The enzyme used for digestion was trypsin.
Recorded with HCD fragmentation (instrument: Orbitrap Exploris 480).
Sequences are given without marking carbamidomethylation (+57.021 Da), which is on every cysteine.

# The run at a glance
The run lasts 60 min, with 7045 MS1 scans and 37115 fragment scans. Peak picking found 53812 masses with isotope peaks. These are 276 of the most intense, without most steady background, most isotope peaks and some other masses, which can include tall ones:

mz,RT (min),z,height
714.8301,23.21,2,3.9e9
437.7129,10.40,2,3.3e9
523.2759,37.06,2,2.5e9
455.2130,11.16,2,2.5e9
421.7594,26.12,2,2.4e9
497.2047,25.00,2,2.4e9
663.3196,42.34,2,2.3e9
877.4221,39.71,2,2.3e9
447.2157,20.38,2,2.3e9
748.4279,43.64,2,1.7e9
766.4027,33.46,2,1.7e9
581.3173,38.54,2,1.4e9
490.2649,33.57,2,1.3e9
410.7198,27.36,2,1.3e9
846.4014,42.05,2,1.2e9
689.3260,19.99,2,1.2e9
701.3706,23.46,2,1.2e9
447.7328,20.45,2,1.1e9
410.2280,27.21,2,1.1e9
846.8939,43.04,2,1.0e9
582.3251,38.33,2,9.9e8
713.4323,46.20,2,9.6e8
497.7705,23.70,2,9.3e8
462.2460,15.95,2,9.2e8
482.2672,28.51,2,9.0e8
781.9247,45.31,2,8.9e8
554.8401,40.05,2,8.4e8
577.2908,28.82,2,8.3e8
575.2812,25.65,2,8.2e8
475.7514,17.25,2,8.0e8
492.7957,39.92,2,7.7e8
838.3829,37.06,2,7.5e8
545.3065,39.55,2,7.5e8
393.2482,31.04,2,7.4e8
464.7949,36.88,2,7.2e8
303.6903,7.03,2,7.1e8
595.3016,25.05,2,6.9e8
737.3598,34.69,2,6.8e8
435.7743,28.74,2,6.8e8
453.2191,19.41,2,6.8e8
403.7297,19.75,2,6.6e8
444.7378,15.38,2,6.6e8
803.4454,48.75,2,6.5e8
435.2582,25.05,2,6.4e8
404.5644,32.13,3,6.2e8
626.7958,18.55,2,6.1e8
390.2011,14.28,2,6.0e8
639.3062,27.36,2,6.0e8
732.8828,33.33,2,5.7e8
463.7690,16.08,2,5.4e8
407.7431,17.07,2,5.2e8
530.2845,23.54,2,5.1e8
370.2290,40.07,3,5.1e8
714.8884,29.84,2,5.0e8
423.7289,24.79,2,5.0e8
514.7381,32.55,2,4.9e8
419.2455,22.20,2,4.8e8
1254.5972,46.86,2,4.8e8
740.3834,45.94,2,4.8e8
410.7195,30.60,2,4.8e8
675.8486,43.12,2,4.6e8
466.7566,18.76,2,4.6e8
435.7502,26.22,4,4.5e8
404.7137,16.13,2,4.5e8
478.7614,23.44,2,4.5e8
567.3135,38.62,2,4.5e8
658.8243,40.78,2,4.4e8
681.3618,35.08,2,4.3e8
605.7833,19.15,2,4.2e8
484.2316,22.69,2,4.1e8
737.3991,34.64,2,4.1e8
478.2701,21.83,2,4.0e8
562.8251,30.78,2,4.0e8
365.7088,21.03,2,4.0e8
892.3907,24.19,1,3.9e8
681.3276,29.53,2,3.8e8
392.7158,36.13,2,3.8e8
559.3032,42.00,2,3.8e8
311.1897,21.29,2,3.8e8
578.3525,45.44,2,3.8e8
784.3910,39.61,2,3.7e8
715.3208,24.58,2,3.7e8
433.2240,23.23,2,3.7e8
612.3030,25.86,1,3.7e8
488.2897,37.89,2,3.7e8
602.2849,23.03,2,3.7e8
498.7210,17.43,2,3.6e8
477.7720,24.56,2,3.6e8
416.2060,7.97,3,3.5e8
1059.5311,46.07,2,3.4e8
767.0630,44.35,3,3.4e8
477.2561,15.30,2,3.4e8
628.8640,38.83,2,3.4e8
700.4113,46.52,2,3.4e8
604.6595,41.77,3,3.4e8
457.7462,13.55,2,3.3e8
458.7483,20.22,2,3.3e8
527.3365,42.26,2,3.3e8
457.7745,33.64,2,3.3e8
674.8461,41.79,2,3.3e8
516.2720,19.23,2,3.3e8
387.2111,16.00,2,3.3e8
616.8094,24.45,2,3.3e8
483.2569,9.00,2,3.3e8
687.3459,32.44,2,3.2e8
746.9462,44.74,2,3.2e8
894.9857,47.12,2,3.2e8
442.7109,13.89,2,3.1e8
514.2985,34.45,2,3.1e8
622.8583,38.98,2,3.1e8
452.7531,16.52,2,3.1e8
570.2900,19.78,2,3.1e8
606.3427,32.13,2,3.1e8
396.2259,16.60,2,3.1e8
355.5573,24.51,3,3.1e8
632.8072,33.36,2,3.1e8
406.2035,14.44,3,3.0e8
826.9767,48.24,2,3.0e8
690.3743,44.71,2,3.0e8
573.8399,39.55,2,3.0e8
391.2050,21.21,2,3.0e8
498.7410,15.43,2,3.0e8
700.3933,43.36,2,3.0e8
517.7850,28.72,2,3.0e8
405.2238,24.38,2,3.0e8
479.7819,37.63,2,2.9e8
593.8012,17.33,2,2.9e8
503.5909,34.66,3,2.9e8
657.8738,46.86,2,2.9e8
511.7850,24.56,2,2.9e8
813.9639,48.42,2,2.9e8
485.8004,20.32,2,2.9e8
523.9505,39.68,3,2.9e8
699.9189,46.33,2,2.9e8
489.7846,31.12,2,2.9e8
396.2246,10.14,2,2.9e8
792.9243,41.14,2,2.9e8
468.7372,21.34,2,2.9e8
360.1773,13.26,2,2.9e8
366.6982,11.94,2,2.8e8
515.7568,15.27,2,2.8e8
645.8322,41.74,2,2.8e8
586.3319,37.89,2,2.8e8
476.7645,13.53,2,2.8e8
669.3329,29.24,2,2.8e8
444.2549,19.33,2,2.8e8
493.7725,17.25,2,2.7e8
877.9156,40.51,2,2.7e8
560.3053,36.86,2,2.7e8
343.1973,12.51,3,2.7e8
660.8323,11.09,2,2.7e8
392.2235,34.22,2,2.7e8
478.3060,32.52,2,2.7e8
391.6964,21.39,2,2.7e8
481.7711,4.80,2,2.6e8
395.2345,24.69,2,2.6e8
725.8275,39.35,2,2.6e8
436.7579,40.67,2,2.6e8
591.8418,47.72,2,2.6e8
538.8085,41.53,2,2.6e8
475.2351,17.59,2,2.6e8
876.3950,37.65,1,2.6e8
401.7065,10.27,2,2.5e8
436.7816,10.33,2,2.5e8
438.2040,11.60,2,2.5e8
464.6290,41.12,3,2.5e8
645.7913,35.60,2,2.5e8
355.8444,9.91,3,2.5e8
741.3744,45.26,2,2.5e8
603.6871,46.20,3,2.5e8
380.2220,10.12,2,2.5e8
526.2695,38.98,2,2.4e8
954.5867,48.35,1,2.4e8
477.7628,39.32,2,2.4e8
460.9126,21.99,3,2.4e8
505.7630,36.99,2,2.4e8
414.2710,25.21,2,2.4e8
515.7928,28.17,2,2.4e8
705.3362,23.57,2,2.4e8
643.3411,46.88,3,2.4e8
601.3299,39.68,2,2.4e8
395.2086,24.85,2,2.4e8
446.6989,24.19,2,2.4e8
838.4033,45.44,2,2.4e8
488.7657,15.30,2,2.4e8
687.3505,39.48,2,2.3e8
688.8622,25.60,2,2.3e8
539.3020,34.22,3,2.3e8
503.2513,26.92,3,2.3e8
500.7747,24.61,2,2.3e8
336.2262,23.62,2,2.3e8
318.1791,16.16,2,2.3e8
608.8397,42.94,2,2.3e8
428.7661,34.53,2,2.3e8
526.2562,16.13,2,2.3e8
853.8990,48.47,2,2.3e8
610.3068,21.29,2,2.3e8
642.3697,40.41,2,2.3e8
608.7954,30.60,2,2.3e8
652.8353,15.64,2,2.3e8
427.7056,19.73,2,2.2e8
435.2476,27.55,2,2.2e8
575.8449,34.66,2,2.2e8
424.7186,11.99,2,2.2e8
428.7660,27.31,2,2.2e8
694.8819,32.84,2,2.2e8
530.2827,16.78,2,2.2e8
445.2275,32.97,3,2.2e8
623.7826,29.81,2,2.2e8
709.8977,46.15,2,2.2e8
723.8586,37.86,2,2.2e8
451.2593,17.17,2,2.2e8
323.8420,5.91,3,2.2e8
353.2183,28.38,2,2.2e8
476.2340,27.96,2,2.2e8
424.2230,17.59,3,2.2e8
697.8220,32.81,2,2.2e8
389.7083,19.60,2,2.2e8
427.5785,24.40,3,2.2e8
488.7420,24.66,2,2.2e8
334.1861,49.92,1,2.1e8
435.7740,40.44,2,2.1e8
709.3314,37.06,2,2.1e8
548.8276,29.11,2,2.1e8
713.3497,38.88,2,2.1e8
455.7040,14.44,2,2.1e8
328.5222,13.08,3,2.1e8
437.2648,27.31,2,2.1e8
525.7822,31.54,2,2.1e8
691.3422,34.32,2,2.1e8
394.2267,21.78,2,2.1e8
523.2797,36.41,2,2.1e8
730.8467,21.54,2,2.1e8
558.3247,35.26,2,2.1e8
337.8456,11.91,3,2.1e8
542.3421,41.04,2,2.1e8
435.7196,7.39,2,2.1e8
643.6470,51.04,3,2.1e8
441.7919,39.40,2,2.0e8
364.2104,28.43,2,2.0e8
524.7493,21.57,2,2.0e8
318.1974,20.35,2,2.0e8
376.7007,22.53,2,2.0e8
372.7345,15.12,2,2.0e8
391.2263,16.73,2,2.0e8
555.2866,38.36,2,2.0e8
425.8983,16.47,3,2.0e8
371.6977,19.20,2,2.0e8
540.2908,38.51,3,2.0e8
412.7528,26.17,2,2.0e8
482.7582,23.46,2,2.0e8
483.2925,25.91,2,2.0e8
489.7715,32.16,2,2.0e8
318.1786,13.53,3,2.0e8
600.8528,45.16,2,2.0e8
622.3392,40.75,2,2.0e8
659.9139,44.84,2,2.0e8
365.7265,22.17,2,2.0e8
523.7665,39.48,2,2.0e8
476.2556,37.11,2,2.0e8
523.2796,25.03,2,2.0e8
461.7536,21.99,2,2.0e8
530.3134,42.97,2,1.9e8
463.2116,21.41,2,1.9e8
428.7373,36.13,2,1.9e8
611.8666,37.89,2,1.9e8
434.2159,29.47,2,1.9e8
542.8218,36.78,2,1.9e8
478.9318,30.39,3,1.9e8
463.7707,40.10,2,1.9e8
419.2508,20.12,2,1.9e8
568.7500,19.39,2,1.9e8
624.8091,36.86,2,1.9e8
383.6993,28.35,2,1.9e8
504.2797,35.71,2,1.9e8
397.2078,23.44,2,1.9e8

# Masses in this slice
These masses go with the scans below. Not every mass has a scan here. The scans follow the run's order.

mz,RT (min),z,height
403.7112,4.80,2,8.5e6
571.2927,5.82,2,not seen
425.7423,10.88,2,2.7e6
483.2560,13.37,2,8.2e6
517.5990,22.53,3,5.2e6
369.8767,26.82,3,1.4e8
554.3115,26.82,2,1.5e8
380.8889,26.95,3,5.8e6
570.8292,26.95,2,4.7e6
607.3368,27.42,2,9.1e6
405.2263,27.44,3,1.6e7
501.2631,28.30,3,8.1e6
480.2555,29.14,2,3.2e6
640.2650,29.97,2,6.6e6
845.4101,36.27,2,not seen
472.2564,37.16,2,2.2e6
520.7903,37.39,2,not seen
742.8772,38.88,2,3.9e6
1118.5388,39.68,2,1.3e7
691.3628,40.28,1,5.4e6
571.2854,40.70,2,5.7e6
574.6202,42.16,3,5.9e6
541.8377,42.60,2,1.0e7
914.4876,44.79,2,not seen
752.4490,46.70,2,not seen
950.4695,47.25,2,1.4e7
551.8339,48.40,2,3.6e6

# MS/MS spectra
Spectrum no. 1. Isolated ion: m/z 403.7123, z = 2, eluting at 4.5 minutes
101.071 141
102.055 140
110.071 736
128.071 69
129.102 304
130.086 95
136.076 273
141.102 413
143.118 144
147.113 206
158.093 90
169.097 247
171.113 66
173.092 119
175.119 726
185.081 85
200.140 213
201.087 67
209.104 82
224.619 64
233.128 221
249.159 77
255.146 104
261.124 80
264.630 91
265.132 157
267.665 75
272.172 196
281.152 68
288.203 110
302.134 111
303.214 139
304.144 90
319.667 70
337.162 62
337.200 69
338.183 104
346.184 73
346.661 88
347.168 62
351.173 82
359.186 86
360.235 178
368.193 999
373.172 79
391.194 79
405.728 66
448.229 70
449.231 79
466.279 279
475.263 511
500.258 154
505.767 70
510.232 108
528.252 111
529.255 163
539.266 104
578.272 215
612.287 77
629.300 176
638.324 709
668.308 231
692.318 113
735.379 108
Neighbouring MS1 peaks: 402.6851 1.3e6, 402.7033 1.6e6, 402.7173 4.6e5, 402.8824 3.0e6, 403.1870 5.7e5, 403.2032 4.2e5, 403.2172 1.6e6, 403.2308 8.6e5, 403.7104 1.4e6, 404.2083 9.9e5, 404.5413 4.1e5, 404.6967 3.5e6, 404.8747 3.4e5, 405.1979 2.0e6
Ions assigned:
147.113  y1 +K
303.214  y2 +R
360.235  y3 +G
475.263  y4 +N(deam)
638.324  y5 +Y
319.667  y5++
735.379  y6 +P
368.193  y6++
169.097  b2 +AP
129.102  y1-H2O
130.086  y1-NH3
141.102  a2
136.076  imm Y
Peptide: APYN(deam)GRK
Probability correct: 0.99

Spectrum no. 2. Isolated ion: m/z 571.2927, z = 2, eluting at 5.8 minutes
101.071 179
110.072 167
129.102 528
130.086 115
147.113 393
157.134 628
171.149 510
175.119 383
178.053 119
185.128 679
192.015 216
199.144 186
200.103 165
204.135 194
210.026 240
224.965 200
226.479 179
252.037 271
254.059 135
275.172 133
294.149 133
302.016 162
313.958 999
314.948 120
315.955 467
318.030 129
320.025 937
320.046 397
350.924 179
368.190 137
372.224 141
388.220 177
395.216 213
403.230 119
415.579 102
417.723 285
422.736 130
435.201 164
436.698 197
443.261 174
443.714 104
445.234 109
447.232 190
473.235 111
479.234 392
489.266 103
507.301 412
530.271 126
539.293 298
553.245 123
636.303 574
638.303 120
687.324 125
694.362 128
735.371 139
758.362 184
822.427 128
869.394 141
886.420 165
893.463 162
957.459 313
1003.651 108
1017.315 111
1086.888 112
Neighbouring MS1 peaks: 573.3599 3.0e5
Ions assigned:
147.113  y1 +K
204.135  y2 +G
275.172  y3 +A
403.230  y4 +Q
687.324  y6 +M(ox)H
758.362  y7 +A
886.420  y8 +Q
443.714  y8++
957.459  y9 +A
479.234  y9++
185.128  b2 +AL
129.102  y1-H2O
130.086  y1-NH3
694.362  y7-CH4SO
822.427  y8-CH4SO
869.394  y8-NH3
435.201  y8-NH3++
893.463  y9-CH4SO
447.232  y9-CH4SO++
157.134  a2
539.293  precursor-CH4SO++
101.071  imm Q
110.072  imm H
Peptide: ALAQAM(ox)HQAGK
Probability correct: 0.99

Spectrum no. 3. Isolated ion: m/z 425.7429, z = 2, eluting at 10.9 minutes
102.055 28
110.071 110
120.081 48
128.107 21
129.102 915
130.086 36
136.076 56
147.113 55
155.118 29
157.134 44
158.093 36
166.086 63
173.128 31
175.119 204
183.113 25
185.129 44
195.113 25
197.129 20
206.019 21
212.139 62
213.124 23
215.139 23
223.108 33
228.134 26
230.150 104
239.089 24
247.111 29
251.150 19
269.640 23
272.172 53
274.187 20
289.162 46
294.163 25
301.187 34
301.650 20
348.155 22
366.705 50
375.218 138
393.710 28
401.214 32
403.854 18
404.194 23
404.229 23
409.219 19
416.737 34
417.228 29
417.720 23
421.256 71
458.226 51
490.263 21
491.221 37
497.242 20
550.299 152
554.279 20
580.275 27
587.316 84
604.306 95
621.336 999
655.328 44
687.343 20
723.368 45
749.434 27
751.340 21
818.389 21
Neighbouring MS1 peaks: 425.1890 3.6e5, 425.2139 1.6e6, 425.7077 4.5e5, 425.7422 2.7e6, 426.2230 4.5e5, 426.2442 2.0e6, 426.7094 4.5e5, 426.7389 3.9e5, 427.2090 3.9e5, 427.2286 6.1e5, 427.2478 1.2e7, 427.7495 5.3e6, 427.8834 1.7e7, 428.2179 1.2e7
Ions assigned:
175.119  y1 +R
274.187  y2 +V
421.256  y3 +F
550.299  y4 +E
621.336  y5 +A
749.434  y6 +K
375.218  y6++
230.150  b2 +TK
301.187  b3 +A
158.093  y1-NH3
404.229  y3-NH3
604.306  y5-NH3
366.705  y6-NH3++
212.139  b2-H2O
213.124  b2-NH3
416.737  precursor-H2O++
417.228  precursor-NH3++
348.155  internal AEF
102.055  imm E
120.081  imm F
Peptide: TKAEFVR
Probability correct: 0.99

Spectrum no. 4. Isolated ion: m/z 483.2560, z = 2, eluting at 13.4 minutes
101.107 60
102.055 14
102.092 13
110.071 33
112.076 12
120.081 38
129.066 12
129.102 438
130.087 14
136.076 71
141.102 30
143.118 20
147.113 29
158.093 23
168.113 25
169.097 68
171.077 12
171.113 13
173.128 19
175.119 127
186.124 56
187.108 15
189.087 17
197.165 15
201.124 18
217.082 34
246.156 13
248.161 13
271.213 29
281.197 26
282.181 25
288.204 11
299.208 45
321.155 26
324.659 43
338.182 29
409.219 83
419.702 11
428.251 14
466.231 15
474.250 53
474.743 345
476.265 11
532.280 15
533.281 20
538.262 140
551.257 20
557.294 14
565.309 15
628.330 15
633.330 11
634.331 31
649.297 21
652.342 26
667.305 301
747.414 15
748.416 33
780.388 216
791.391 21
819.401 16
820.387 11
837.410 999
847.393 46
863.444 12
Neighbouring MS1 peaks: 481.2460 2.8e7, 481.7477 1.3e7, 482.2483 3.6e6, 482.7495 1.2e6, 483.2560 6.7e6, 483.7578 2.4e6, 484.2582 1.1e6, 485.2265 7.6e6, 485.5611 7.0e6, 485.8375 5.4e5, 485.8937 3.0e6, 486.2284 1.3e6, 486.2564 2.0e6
Ions assigned:
175.119  y1 +R
338.182  y2 +Y
409.219  y3 +A
538.262  y4 +E
667.305  y5 +E
780.388  y6 +I
837.410  y7 +G
186.124  b2 +KG
299.208  b3 +I
428.251  b4 +E
557.294  b5 +E
628.330  b6 +A
791.391  b7 +Y
158.093  y1-NH3
321.155  y2-NH3
649.297  y5-H2O
819.401  y7-H2O
820.387  y7-NH3
168.113  b2-H2O
169.097  b2-NH3
281.197  b3-H2O
282.181  b3-NH3
101.107  a1
271.213  a3
474.250  precursor-H2O++
474.743  precursor-NH3++
143.118  internal GI-CO
171.113  internal GI
102.055  imm E
136.076  imm Y
Peptide: KGIEEAYR
Probability correct: 0.99

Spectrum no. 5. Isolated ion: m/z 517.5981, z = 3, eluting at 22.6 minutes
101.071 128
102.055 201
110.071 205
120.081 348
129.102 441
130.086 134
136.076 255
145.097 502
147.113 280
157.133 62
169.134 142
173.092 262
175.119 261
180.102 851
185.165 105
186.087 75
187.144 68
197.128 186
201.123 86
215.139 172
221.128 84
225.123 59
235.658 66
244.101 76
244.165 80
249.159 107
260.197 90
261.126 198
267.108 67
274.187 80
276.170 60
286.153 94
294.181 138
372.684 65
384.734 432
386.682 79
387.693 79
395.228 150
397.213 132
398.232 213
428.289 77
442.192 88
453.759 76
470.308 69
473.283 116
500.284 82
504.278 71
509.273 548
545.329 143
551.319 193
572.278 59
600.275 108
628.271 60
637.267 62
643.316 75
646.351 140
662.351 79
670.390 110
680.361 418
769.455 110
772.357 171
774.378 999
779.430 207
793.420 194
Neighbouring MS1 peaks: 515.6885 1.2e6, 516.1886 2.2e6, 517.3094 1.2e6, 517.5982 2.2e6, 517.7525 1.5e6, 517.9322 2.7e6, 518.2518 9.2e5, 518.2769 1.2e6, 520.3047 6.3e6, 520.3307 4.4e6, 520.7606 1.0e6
Ions assigned: -
Peptide: unassigned

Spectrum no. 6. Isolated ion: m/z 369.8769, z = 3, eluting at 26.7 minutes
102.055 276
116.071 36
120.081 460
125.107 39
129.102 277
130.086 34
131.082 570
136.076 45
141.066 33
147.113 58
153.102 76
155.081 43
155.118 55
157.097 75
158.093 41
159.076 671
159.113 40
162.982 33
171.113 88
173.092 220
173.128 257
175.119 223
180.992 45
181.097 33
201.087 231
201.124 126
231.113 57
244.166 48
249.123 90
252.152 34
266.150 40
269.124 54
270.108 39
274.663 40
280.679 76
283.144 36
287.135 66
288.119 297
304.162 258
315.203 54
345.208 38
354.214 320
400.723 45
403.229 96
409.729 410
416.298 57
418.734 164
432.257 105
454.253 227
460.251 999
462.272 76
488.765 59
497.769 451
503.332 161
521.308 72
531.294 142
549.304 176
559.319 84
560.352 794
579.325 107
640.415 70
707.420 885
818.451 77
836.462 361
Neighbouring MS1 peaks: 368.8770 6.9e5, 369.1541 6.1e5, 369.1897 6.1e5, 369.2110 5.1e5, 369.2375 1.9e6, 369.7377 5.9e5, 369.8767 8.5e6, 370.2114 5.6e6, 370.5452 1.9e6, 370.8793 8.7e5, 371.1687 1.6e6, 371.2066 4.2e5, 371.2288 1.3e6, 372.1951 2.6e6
Ions assigned:
175.119  y1 +R
304.162  y2 +E
403.229  y3 +V
460.251  y4 +G
559.319  y5 +V
315.203  b3 +KVS
462.272  b4 +F
549.304  b5 +S
158.093  y1-NH3
287.135  y2-NH3
531.294  b5-H2O
266.150  b5-H2O++
521.308  a5
102.055  imm E
120.081  imm F
Peptide: KVSFSVGVER
Probability correct: 0.99

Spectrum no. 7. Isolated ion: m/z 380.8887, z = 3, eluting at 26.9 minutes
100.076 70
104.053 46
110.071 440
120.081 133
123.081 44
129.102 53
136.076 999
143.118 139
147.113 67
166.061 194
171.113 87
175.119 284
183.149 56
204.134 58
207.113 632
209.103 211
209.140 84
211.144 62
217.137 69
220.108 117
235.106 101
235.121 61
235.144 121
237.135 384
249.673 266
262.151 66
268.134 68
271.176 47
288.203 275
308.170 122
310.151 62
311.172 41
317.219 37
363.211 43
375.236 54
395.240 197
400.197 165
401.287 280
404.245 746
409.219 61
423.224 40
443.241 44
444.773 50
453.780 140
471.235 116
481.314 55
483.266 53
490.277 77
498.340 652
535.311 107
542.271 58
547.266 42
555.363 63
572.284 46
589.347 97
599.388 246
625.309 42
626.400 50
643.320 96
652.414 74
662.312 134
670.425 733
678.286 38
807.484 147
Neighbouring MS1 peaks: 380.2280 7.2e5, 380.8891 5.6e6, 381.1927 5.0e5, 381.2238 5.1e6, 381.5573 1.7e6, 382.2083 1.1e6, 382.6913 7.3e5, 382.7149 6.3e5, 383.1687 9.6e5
Ions assigned:
175.119  y1 +R
288.203  y2 +I
401.287  y3 +L
498.340  y4 +P
249.673  y4++
599.388  y5 +T
670.425  y6 +A
807.484  y7 +H
404.245  y7++
453.780  y8++ +V
535.311  y9++ +Y
235.106  b2 +AY
471.235  b4 +VH
542.271  b5 +A
643.320  b6 +T
271.176  y2-NH3
481.314  y4-NH3
652.414  y6-H2O
395.240  y7-H2O++
444.773  y8-H2O++
625.309  b6-H2O
207.113  a2
443.241  a4
183.149  internal PL-CO
209.103  internal HA
209.140  internal VH-CO
211.144  internal PL
237.135  internal VH
308.170  internal VHA
310.151  internal HAT
400.197  internal YVH
409.219  internal VHAT
110.071  imm H
136.076  imm Y
Peptide: AYVHATPLIR
Probability correct: 0.99

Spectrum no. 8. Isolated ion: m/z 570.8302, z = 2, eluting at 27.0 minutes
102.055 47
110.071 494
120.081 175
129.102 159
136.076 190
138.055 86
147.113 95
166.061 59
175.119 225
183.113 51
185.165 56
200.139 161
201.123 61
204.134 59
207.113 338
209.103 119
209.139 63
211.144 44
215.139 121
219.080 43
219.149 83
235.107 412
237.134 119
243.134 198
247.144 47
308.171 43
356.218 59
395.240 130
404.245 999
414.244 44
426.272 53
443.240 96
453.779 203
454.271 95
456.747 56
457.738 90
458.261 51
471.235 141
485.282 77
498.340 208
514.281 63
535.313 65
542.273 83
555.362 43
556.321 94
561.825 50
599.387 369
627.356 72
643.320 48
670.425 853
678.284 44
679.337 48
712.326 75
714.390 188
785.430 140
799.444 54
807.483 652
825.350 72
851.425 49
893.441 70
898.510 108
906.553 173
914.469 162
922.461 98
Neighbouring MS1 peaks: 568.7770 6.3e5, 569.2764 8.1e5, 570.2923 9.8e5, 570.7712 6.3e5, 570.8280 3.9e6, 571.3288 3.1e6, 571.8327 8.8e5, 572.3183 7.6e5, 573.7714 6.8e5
Same neutral mass as scan 7, at another charge and at about the same time. Recurring here: scan 7's y1, y4, y5, y6, y7, y7++, y8++ and y9++.
Ions assigned:
175.119  y1 +R
498.340  y4 +PLI
599.387  y5 +T
670.425  y6 +A
807.483  y7 +H
404.245  y7++
906.553  y8 +V
453.779  y8++
535.313  y9++ +Y
235.107  b2 +AY
471.235  b4 +VH
542.273  b5 +A
643.320  b6 +T
395.240  y7-H2O++
207.113  a2
443.240  a4
514.281  a5
561.825  precursor-H2O++
209.103  internal HA
209.139  internal VH-CO
211.144  internal PL
237.134  internal VH
308.171  internal VHA
110.071  imm H
136.076  imm Y
Peptide: AYVHATPLIR
Probability correct: 0.99

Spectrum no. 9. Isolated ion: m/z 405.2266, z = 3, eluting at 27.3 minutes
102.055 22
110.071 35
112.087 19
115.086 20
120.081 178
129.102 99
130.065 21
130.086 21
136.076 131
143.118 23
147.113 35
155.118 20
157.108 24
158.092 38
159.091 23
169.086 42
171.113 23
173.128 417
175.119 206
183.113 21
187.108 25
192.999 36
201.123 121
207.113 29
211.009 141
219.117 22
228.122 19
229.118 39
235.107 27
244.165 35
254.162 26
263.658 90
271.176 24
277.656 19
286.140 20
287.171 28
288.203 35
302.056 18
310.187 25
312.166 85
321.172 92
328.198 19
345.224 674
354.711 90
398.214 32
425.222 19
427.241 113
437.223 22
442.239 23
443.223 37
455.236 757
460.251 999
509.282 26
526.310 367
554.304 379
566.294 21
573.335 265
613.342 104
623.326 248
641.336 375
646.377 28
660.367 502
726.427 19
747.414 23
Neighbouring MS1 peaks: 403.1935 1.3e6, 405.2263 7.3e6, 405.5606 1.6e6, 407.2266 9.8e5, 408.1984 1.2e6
Ions assigned:
175.119  y1 +R
288.203  y2 +L
345.224  y3 +G
460.251  y4 +D
573.335  y5 +L
287.171  y5++
660.367  y6 +S
254.162  b2 +RP
398.214  b4 +GS
455.236  b5 +G
228.122  b5++
554.304  b6 +V
277.656  b6++
641.336  b7 +S
321.172  b7++
157.108  y1-H2O
158.092  y1-NH3
271.176  y2-NH3
328.198  y3-NH3
442.239  y4-H2O
443.223  y4-NH3
437.223  b5-H2O
219.117  b5-H2O++
623.326  b7-H2O
312.166  b7-H2O++
427.241  a5
526.310  a6
613.342  a7
143.118  internal GL-CO
171.113  internal GL
173.128  internal SL-CO
183.113  internal SL-H2O
187.108  internal VS
201.123  internal SL
229.118  internal LD
286.140  internal LDG
112.087  imm R-NH3
Peptide: RPGSGVSLDGLR
Probability correct: 0.99

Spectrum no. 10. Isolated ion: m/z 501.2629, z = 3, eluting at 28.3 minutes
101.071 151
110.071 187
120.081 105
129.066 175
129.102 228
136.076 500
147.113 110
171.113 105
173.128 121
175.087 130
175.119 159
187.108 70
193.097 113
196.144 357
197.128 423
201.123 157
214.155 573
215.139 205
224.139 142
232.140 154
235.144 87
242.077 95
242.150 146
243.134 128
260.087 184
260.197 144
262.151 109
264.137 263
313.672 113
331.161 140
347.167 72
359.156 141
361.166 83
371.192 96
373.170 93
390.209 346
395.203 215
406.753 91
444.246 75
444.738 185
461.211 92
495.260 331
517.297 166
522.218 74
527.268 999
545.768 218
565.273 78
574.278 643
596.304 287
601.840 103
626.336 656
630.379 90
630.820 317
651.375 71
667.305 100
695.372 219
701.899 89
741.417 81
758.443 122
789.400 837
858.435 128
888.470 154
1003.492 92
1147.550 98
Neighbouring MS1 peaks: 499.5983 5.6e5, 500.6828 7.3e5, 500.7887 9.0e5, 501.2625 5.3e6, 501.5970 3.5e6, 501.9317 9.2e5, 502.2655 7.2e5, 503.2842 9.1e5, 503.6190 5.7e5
Ions assigned:
175.119  y1 +R
262.151  y2 +S
390.209  y3 +Q
527.268  y4 +H
264.137  y4++
626.336  y5 +V
313.672  y5++
789.400  y6 +Y
395.203  y6++
888.470  y7 +V
444.738  y7++
1003.492  y8 +D
545.768  y9++ +S
1147.550  y10 +G
574.278  y10++
630.820  y11++ +L
242.150  b2 +QI
565.273  y10-H2O++
224.139  b2-H2O
596.304  b6-H2O
695.372  b7-H2O
858.435  b8-H2O
101.071  a1
214.155  a2
495.260  precursor-H2O+++
171.113  internal LG
242.077  internal GSD-H2O
260.087  internal GSD
359.156  internal GSDV
373.170  internal LGSD
110.071  imm H
136.076  imm Y
Peptide: QILGSDVYVHQSR
Probability correct: 0.99

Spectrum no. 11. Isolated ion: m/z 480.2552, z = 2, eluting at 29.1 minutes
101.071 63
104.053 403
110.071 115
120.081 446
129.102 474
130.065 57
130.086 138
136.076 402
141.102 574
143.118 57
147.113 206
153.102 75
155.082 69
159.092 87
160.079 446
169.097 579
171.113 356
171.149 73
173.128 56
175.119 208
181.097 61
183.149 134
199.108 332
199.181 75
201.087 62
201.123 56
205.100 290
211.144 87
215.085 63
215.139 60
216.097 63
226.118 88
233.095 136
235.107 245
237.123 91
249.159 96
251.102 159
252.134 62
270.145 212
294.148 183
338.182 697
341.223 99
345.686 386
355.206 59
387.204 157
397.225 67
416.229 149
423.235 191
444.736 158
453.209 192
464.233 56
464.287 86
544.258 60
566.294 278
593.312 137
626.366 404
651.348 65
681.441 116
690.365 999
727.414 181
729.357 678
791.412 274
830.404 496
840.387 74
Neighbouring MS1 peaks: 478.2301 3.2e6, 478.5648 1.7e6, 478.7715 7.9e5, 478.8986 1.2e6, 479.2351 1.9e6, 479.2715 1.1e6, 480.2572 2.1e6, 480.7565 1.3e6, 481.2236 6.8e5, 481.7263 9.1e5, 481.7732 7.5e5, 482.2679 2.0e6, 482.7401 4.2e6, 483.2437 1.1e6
Ions assigned:
147.113  y1 +K
294.148  y2 +M(ox)
593.312  y4 +LW
690.365  y5 +P
345.686  y5++
791.412  y6 +T
444.736  y7++ +P
169.097  b2 +AP
270.145  b3 +T
129.102  y1-H2O
130.086  y1-NH3
416.229  y3-CH4SO
626.366  y5-CH4SO
727.414  y6-CH4SO
387.204  y6-H2O++
252.134  b3-H2O
141.102  a2
397.225  internal PLW
544.258  internal PLWM(ox)
104.053  imm M
159.092  imm W
Peptide: APTPLWM(ox)K
Probability correct: 0.99
Looks chimeric with: MTYIDYR [z=2] - y1 175.119, b2 233.095, y2 338.182, y3 453.209, y4 566.294, y5 729.357, y6 830.404

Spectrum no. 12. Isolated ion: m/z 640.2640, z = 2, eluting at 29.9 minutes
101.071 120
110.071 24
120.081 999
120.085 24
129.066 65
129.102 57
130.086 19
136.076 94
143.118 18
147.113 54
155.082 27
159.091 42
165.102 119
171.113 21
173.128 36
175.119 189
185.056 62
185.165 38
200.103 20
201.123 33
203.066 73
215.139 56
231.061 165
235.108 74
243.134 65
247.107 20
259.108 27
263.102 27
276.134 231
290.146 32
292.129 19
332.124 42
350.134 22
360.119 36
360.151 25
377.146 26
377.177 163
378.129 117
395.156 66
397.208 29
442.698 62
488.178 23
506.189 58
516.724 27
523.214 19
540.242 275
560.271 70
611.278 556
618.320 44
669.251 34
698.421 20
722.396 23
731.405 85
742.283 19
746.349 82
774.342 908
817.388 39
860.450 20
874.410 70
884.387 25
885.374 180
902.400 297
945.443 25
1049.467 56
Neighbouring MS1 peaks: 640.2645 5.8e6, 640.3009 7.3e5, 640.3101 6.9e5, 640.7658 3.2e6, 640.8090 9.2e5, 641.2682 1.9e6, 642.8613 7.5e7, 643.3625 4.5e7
Ions assigned:
175.119  y1 +R
290.146  y2 +D
377.177  y3 +S
540.242  y4 +Y
611.278  y5 +A
774.342  y6 +Y
902.400  y7 +Q
1049.467  y8 +F
231.061  b2 +DD
378.129  b3 +F
506.189  b4 +Q
669.251  b5 +Y
360.151  y3-NH3
523.214  y4-NH3
884.387  y7-H2O
885.374  y7-NH3
442.698  y7-H2O++
516.724  y8-NH3++
360.119  b3-H2O
488.178  b4-H2O
203.066  a2
350.134  a3
235.108  internal YA
263.102  internal DF
276.134  internal FQ
292.129  internal QY
101.071  imm Q
120.081  imm F
136.076  imm Y
Peptide: DDFQYAYSDR
Probability correct: 0.99

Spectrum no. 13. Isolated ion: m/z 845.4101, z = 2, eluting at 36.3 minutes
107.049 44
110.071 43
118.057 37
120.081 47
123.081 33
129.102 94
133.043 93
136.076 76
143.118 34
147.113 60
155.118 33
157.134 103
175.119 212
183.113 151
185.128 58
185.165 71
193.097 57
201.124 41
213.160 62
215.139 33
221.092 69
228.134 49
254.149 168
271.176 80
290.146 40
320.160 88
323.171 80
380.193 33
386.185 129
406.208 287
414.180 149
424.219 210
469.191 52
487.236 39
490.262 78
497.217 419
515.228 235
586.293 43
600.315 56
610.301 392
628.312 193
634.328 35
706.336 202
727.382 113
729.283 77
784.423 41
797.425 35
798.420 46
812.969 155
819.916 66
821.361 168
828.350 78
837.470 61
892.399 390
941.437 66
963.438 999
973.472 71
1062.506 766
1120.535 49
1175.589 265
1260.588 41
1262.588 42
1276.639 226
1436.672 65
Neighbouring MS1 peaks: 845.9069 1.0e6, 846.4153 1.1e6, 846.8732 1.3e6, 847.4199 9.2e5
Ions assigned:
175.119  y1 +R
290.146  y2 +D
490.262  y4 +TV
706.336  y6 +SE
821.361  y7 +D
892.399  y8 +A
963.438  y9 +A
1062.506  y10 +V
1175.589  y11 +L
1276.639  y12 +T
1436.672  y13 +C
183.113  b2 +(+26)-VG
254.149  b3 +A
414.180  b4 +C
515.228  b5 +T
628.312  b6 +L
727.382  b7 +V
798.420  b8 +A
497.217  b5-H2O
610.301  b6-H2O
155.118  a2
386.185  a4
487.236  a5
600.315  a6
185.165  internal LV-CO
201.124  internal TV
213.160  internal LV
215.139  internal TL
133.043  imm C(cam)
Peptide: (+26)-VGACTLVAADSETVDR
Probability correct: 0.90

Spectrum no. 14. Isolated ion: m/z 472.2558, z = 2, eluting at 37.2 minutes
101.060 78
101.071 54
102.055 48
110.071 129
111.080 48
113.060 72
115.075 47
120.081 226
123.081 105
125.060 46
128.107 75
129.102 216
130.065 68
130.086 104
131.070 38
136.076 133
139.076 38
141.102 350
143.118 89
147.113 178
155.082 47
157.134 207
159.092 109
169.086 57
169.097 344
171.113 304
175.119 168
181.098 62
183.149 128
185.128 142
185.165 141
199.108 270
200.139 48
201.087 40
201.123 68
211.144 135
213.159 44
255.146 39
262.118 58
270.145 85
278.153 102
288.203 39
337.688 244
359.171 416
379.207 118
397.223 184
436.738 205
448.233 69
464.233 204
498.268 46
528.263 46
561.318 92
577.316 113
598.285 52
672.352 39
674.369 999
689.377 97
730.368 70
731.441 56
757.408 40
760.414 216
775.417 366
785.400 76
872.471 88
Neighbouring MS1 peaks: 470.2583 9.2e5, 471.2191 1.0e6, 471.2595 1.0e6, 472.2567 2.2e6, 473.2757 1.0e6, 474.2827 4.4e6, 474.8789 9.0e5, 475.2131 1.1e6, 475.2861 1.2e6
Against scan 11, the neutral mass is about 16.00 Da lighter. Shared peaks include scan 11's b2, b3 and y1. Shifted by that mass, divided by the ion's charge: that scan's y2 to 278.153, y4 to 577.316, y5 to 674.369, y5++ to 337.688, y6 to 775.417.
Ions assigned:
147.113  y1 +K
278.153  y2 +M
464.233  y3 +W
577.316  y4 +L
674.369  y5 +P
337.688  y5++
775.417  y6 +T
872.471  y7 +P
436.738  y7++
169.097  b2 +AP
270.145  b3 +T
129.102  y1-H2O
130.086  y1-NH3
757.408  y6-H2O
379.207  y6-H2O++
141.102  a2
171.113  internal PT-CO
181.098  internal PT-H2O
183.149  internal PL-CO
199.108  internal PT
211.144  internal PL
397.223  internal PLW
498.268  internal TPLW
528.263  internal PLWM
159.092  imm W
Peptide: APTPLWMK
Probability correct: 0.99

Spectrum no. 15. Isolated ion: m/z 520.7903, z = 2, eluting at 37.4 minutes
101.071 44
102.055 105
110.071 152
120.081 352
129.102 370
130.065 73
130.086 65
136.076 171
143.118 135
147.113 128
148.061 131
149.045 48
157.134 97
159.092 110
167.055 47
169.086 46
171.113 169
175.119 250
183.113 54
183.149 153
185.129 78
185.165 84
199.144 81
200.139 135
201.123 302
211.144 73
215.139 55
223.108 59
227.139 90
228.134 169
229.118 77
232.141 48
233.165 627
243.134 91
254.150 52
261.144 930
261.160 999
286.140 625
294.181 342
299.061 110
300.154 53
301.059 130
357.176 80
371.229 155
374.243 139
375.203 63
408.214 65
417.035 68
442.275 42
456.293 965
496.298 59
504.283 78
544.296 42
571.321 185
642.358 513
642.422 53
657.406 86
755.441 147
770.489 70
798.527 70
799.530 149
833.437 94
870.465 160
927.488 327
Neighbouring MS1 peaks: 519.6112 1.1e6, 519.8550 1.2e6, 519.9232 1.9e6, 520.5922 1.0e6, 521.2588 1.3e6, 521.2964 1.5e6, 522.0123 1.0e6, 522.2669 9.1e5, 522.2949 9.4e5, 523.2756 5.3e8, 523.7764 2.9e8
Ions assigned:
175.119  y1 +R
456.293  y4 +PLA
571.321  y5 +D
642.358  y6 +A
755.441  y7 +I
870.465  y8 +D
927.488  y9 +G
171.113  b2 +LG
286.140  b3 +D
143.118  a2
300.154  internal DIA
357.176  internal GDIA
Peptide: LGDIADPLAR
Probability correct: 0.99

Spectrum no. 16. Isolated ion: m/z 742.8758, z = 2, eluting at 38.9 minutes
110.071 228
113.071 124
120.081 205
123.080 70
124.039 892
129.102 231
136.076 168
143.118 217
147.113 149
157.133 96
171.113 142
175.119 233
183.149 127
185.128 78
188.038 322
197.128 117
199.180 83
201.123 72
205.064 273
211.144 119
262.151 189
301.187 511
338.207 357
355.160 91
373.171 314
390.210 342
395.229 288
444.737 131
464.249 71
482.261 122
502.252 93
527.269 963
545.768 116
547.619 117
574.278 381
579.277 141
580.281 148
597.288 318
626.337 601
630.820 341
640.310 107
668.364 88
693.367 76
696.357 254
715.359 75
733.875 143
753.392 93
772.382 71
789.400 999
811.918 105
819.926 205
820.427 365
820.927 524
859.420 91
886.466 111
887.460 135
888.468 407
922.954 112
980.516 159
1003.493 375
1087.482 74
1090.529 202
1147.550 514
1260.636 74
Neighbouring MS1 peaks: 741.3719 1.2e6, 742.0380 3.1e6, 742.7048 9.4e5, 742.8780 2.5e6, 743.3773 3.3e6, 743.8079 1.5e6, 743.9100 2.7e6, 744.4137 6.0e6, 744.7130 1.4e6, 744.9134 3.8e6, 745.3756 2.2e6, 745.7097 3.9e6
Compared with scan 10, this peptide measures about 17.03 Da lighter. Shared peaks include that scan's y6, y7, y7++, y8, y9++, y10, y10++ and y11++.
Ions assigned:
175.119  y1 +R
262.151  y2 +S
390.210  y3 +Q
527.269  y4 +H
626.337  y5 +V
789.400  y6 +Y
888.468  y7 +V
444.737  y7++
1003.493  y8 +D
502.252  y8++
1090.529  y9 +S
545.768  y9++
1147.550  y10 +G
574.278  y10++
1260.636  y11 +L
630.820  y11++
338.207  b3 +(pyro)-QIL
395.229  b4 +G
482.261  b5 +S
597.288  b6 +D
696.357  b7 +V
859.420  b8 +Y
464.249  b5-H2O
579.277  b6-H2O
197.128  a2
668.364  a7
733.875  precursor-H2O++
143.118  internal LG-CO
171.113  internal LG
373.171  internal LGSD
110.071  imm H
136.076  imm Y
Peptide: (pyro)-QILGSDVYVHQSR
Probability correct: 0.99

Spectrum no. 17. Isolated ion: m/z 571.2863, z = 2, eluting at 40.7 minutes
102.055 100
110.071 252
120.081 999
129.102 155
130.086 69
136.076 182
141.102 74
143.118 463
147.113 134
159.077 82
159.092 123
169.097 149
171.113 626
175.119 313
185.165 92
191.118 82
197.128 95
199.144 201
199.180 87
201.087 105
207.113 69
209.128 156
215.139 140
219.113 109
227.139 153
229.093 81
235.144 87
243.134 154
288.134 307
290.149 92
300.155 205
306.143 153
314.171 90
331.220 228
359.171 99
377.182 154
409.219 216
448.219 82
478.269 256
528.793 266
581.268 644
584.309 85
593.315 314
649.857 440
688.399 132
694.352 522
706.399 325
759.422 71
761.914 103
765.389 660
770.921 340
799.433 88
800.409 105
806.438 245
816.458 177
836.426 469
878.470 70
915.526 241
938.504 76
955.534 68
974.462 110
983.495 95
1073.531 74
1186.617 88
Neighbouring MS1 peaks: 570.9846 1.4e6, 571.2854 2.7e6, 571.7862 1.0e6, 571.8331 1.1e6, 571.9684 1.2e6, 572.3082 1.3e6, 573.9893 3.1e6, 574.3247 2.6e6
Ions assigned:
175.119  y1 +R
409.219  y3 +SF
581.268  y5 +GD
694.352  y6 +I
765.389  y7 +A
836.426  y8 +A
983.495  y9 +F
159.077  b2 +AS
306.143  b3 +F
377.182  b4 +A
448.219  b5 +A
288.134  b3-H2O
359.171  b4-H2O
290.149  internal FAA
120.081  imm F
Peptide: ASFAAIGDSFR
Probability correct: 0.99

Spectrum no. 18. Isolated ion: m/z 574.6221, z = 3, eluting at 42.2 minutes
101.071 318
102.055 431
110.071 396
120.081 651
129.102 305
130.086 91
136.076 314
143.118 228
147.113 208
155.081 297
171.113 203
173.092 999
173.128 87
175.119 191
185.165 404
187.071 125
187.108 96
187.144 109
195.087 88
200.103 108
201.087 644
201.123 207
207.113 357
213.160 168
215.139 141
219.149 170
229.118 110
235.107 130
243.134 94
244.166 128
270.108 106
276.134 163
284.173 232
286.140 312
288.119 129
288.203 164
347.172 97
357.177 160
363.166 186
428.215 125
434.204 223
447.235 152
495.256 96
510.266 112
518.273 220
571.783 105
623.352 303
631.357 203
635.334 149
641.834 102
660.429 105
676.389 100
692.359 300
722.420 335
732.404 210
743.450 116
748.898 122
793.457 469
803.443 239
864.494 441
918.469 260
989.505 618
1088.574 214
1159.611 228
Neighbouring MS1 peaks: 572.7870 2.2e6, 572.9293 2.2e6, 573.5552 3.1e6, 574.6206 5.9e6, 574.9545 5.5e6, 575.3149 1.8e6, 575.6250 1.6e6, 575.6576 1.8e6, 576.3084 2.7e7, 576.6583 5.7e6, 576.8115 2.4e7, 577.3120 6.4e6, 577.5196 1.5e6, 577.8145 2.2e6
Ions assigned:
147.113  y1 +K
284.173  y2 +H
447.235  y3 +Y
518.273  y4 +A
631.357  y5 +L
732.404  y6 +T
803.443  y7 +A
918.469  y8 +D
989.505  y9 +A
495.256  y9++
1088.574  y10 +V
1159.611  y11 +A
201.087  b2 +AE
288.119  b3 +S
129.102  y1-H2O
130.086  y1-NH3
635.334  y12-H2O++
270.108  b3-H2O
173.092  a2
143.118  internal AV-CO
171.113  internal AV
187.071  internal AD
187.144  internal TL-CO
200.103  internal QA
207.113  internal SF-CO
215.139  internal TL
235.107  internal SF
276.134  internal FQ
286.140  internal VAD
347.172  internal FQA
357.177  internal AVAD
363.166  internal SFQ
434.204  internal SFQA
101.071  imm Q
102.055  imm E
110.071  imm H
120.081  imm F
136.076  imm Y
Peptide: AESFQAVADATLAYHK
Probability correct: 0.99

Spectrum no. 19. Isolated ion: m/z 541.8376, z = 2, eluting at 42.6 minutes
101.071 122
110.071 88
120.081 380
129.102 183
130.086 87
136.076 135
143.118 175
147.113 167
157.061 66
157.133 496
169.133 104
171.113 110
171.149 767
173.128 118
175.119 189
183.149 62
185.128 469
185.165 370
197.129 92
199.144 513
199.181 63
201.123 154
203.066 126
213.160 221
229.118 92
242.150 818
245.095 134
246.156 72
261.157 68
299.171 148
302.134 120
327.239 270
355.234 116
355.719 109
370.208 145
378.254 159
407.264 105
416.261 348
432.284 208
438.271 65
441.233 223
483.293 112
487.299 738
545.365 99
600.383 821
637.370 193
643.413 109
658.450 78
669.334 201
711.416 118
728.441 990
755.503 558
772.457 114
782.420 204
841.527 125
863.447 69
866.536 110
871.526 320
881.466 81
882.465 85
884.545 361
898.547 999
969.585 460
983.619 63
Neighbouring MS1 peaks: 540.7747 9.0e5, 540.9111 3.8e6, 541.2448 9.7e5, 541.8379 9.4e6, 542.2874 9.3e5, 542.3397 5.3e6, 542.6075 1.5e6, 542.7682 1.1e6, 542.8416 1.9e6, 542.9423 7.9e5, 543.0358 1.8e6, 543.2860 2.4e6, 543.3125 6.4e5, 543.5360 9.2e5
Ions assigned:
175.119  y1 +R
246.156  y2 +A
416.261  y4 +GL
487.299  y5 +A
600.383  y6 +I
728.441  y7 +Q
841.527  y8 +L
898.547  y9 +G
969.585  y10 +A
185.128  b2 +IA
242.150  b3 +G
355.234  b4 +L
483.293  b5 +Q
711.416  y7-NH3
157.133  a2
327.239  a4
143.118  internal GL-CO
171.113  internal GL
299.171  internal GLQ
370.208  internal AGLQ
101.071  imm Q
Peptide: IAGLQIAGLAR
Probability correct: 0.99
Looks chimeric with: VVEPLITLAK [z=2] - y1 147.113, b2 199.144, y4 432.284, y5 545.365, y6 658.450, y7 755.503, y8 884.545, y9 983.619

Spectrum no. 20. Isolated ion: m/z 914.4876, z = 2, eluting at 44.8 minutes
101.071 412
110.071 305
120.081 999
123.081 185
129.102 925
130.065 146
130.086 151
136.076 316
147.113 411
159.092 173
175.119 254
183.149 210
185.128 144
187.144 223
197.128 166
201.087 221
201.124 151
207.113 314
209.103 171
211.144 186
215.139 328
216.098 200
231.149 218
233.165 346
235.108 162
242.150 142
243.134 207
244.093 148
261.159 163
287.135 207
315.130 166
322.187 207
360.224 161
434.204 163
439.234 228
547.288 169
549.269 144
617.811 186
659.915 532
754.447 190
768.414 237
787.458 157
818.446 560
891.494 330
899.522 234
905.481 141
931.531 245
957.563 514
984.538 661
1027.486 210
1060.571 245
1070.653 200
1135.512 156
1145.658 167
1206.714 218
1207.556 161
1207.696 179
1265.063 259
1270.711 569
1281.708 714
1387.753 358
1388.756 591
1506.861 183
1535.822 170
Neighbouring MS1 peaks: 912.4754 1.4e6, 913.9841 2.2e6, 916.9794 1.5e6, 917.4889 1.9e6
Ions assigned:
147.113  y1 +K
360.224  y4 +GGV
818.446  y8
931.531  y9 +L
1060.571  y10 +E
1270.711  y12 +PI
243.134  b2 +EL
129.102  y1-H2O
130.086  y1-NH3
754.447  y8-CH4SO
1206.714  y12-CH4SO
215.139  a2
Peptide: ELAENPIELPM(ox)TIGGVK at M+1
Probability correct: 0.85

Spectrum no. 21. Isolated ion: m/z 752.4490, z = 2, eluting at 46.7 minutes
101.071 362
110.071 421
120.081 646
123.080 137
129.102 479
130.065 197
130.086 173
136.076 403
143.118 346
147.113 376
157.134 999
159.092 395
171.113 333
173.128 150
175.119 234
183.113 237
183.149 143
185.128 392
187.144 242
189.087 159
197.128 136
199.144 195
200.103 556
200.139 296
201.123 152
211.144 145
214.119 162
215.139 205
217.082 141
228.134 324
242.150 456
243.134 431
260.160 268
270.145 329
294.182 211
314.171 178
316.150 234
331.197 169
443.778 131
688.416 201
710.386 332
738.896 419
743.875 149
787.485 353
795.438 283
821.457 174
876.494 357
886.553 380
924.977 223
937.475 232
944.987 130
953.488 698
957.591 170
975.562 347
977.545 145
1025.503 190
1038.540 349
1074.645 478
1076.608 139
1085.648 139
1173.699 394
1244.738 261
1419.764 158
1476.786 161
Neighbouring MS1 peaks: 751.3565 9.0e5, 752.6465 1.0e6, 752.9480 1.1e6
Ions assigned:
260.160  y2 +QL
331.197  y3 +A
189.087  b2 +TS
876.494  b8
975.562  b9 +V
1173.699  b11 +VV
1244.738  b12 +A
242.150  y2-H2O
243.134  y2-NH3
314.171  y3-NH3
270.145  b3-H2O
688.416  internal PLIHQV
101.071  imm Q
110.071  imm H
Peptide: TSVPLIHQVVVAQL
Probability correct: 0.90

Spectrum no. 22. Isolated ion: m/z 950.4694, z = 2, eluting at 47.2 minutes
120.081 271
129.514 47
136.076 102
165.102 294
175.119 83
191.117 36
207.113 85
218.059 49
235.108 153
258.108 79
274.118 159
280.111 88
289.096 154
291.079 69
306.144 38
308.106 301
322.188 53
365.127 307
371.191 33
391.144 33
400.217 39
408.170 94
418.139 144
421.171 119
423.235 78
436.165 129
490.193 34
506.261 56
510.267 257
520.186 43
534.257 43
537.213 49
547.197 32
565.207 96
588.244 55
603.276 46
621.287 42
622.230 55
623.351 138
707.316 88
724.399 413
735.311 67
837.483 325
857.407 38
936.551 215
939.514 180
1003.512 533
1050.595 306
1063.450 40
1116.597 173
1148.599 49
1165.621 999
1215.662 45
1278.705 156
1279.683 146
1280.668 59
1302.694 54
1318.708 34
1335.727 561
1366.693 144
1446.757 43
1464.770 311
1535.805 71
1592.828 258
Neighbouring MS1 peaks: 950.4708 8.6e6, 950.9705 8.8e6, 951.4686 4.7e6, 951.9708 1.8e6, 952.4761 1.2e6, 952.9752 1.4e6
Ions assigned:
1003.512  y8
1116.597  y9 +L
1366.693  y11 +SY
235.108  b2 +YA
306.144  b3 +A
421.171  b4 +D
534.257  b5 +L
621.287  b6 +S
939.514  y8-CH4SO
1215.662  y10-CH4SO
1302.694  y11-CH4SO
603.276  b6-H2O
207.113  a2
506.261  a5
136.076  imm Y
Peptide: YAADLSYLPLM(ox)QELEK
Probability correct: 0.90
Looks chimeric with: FCGAEGLNNVITLSTFR [z=2] - y1 175.119, b2 308.106, y2 322.188, b3 365.127, y3 423.235, b4 436.165, y4 510.267, b5 565.207, b6 622.230, y5 623.351, y6 724.399, b7 735.311, y7 837.483, y8 936.551, y9 1050.595

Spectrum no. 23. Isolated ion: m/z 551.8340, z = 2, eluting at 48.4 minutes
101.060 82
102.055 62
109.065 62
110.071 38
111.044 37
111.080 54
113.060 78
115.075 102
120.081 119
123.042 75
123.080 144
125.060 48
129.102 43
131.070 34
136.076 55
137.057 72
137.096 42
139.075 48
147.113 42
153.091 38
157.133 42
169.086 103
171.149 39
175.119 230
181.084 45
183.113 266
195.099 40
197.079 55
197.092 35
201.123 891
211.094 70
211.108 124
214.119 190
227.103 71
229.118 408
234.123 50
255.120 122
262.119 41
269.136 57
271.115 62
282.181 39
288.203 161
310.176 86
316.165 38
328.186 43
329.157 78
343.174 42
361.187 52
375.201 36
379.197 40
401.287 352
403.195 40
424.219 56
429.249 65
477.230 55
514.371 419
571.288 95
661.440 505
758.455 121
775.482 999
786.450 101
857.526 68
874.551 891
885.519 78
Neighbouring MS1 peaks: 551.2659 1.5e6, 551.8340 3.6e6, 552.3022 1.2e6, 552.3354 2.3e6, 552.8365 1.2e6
Ions assigned:
175.119  y1 +R
288.203  y2 +L
401.287  y3 +L
514.371  y4 +L
661.440  y5 +F
775.482  y6 +N
874.551  y7 +V
229.118  b2 +EV
328.186  b3 +V
758.455  y6-NH3
857.526  y7-NH3
211.108  b2-H2O
310.176  b3-H2O
424.219  b4-H2O
571.288  b5-H2O
102.055  a1
201.123  a2
214.119  internal VN
234.123  internal NF-CO
262.119  internal NF
361.187  internal VNF
375.201  internal NFL
120.081  imm F
Peptide: EVVNFLLLR
Probability correct: 0.99

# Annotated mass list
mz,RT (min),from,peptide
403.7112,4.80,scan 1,APYN(deam)GRK
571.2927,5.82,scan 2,ALAQAM(ox)HQAGK
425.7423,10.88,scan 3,TKAEFVR
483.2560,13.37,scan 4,KGIEEAYR
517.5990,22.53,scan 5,unassigned
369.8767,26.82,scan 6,KVSFSVGVER
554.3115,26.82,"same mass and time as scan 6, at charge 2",KVSFSVGVER
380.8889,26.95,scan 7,AYVHATPLIR
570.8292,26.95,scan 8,AYVHATPLIR
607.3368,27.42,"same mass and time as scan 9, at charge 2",RPGSGVSLDGLR
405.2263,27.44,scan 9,RPGSGVSLDGLR
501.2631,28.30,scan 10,QILGSDVYVHQSR
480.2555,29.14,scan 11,APTPLWM(ox)K
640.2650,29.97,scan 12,DDFQYAYSDR
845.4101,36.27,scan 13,(+26)-VGACTLVAADSETVDR
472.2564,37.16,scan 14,APTPLWMK
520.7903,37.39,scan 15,LGDIADPLAR
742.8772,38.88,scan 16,(pyro)-QILGSDVYVHQSR
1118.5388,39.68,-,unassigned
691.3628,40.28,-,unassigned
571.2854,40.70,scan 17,ASFAAIGDSFR
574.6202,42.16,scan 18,AESFQAVADATLAYHK
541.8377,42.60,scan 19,IAGLQIAGLAR
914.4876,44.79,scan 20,ELAENPIELPM(ox)TIGGVK at M+1
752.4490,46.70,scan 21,TSVPLIHQVVVAQL
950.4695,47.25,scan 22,YAADLSYLPLM(ox)QELEK
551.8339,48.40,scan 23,EVVNFLLLR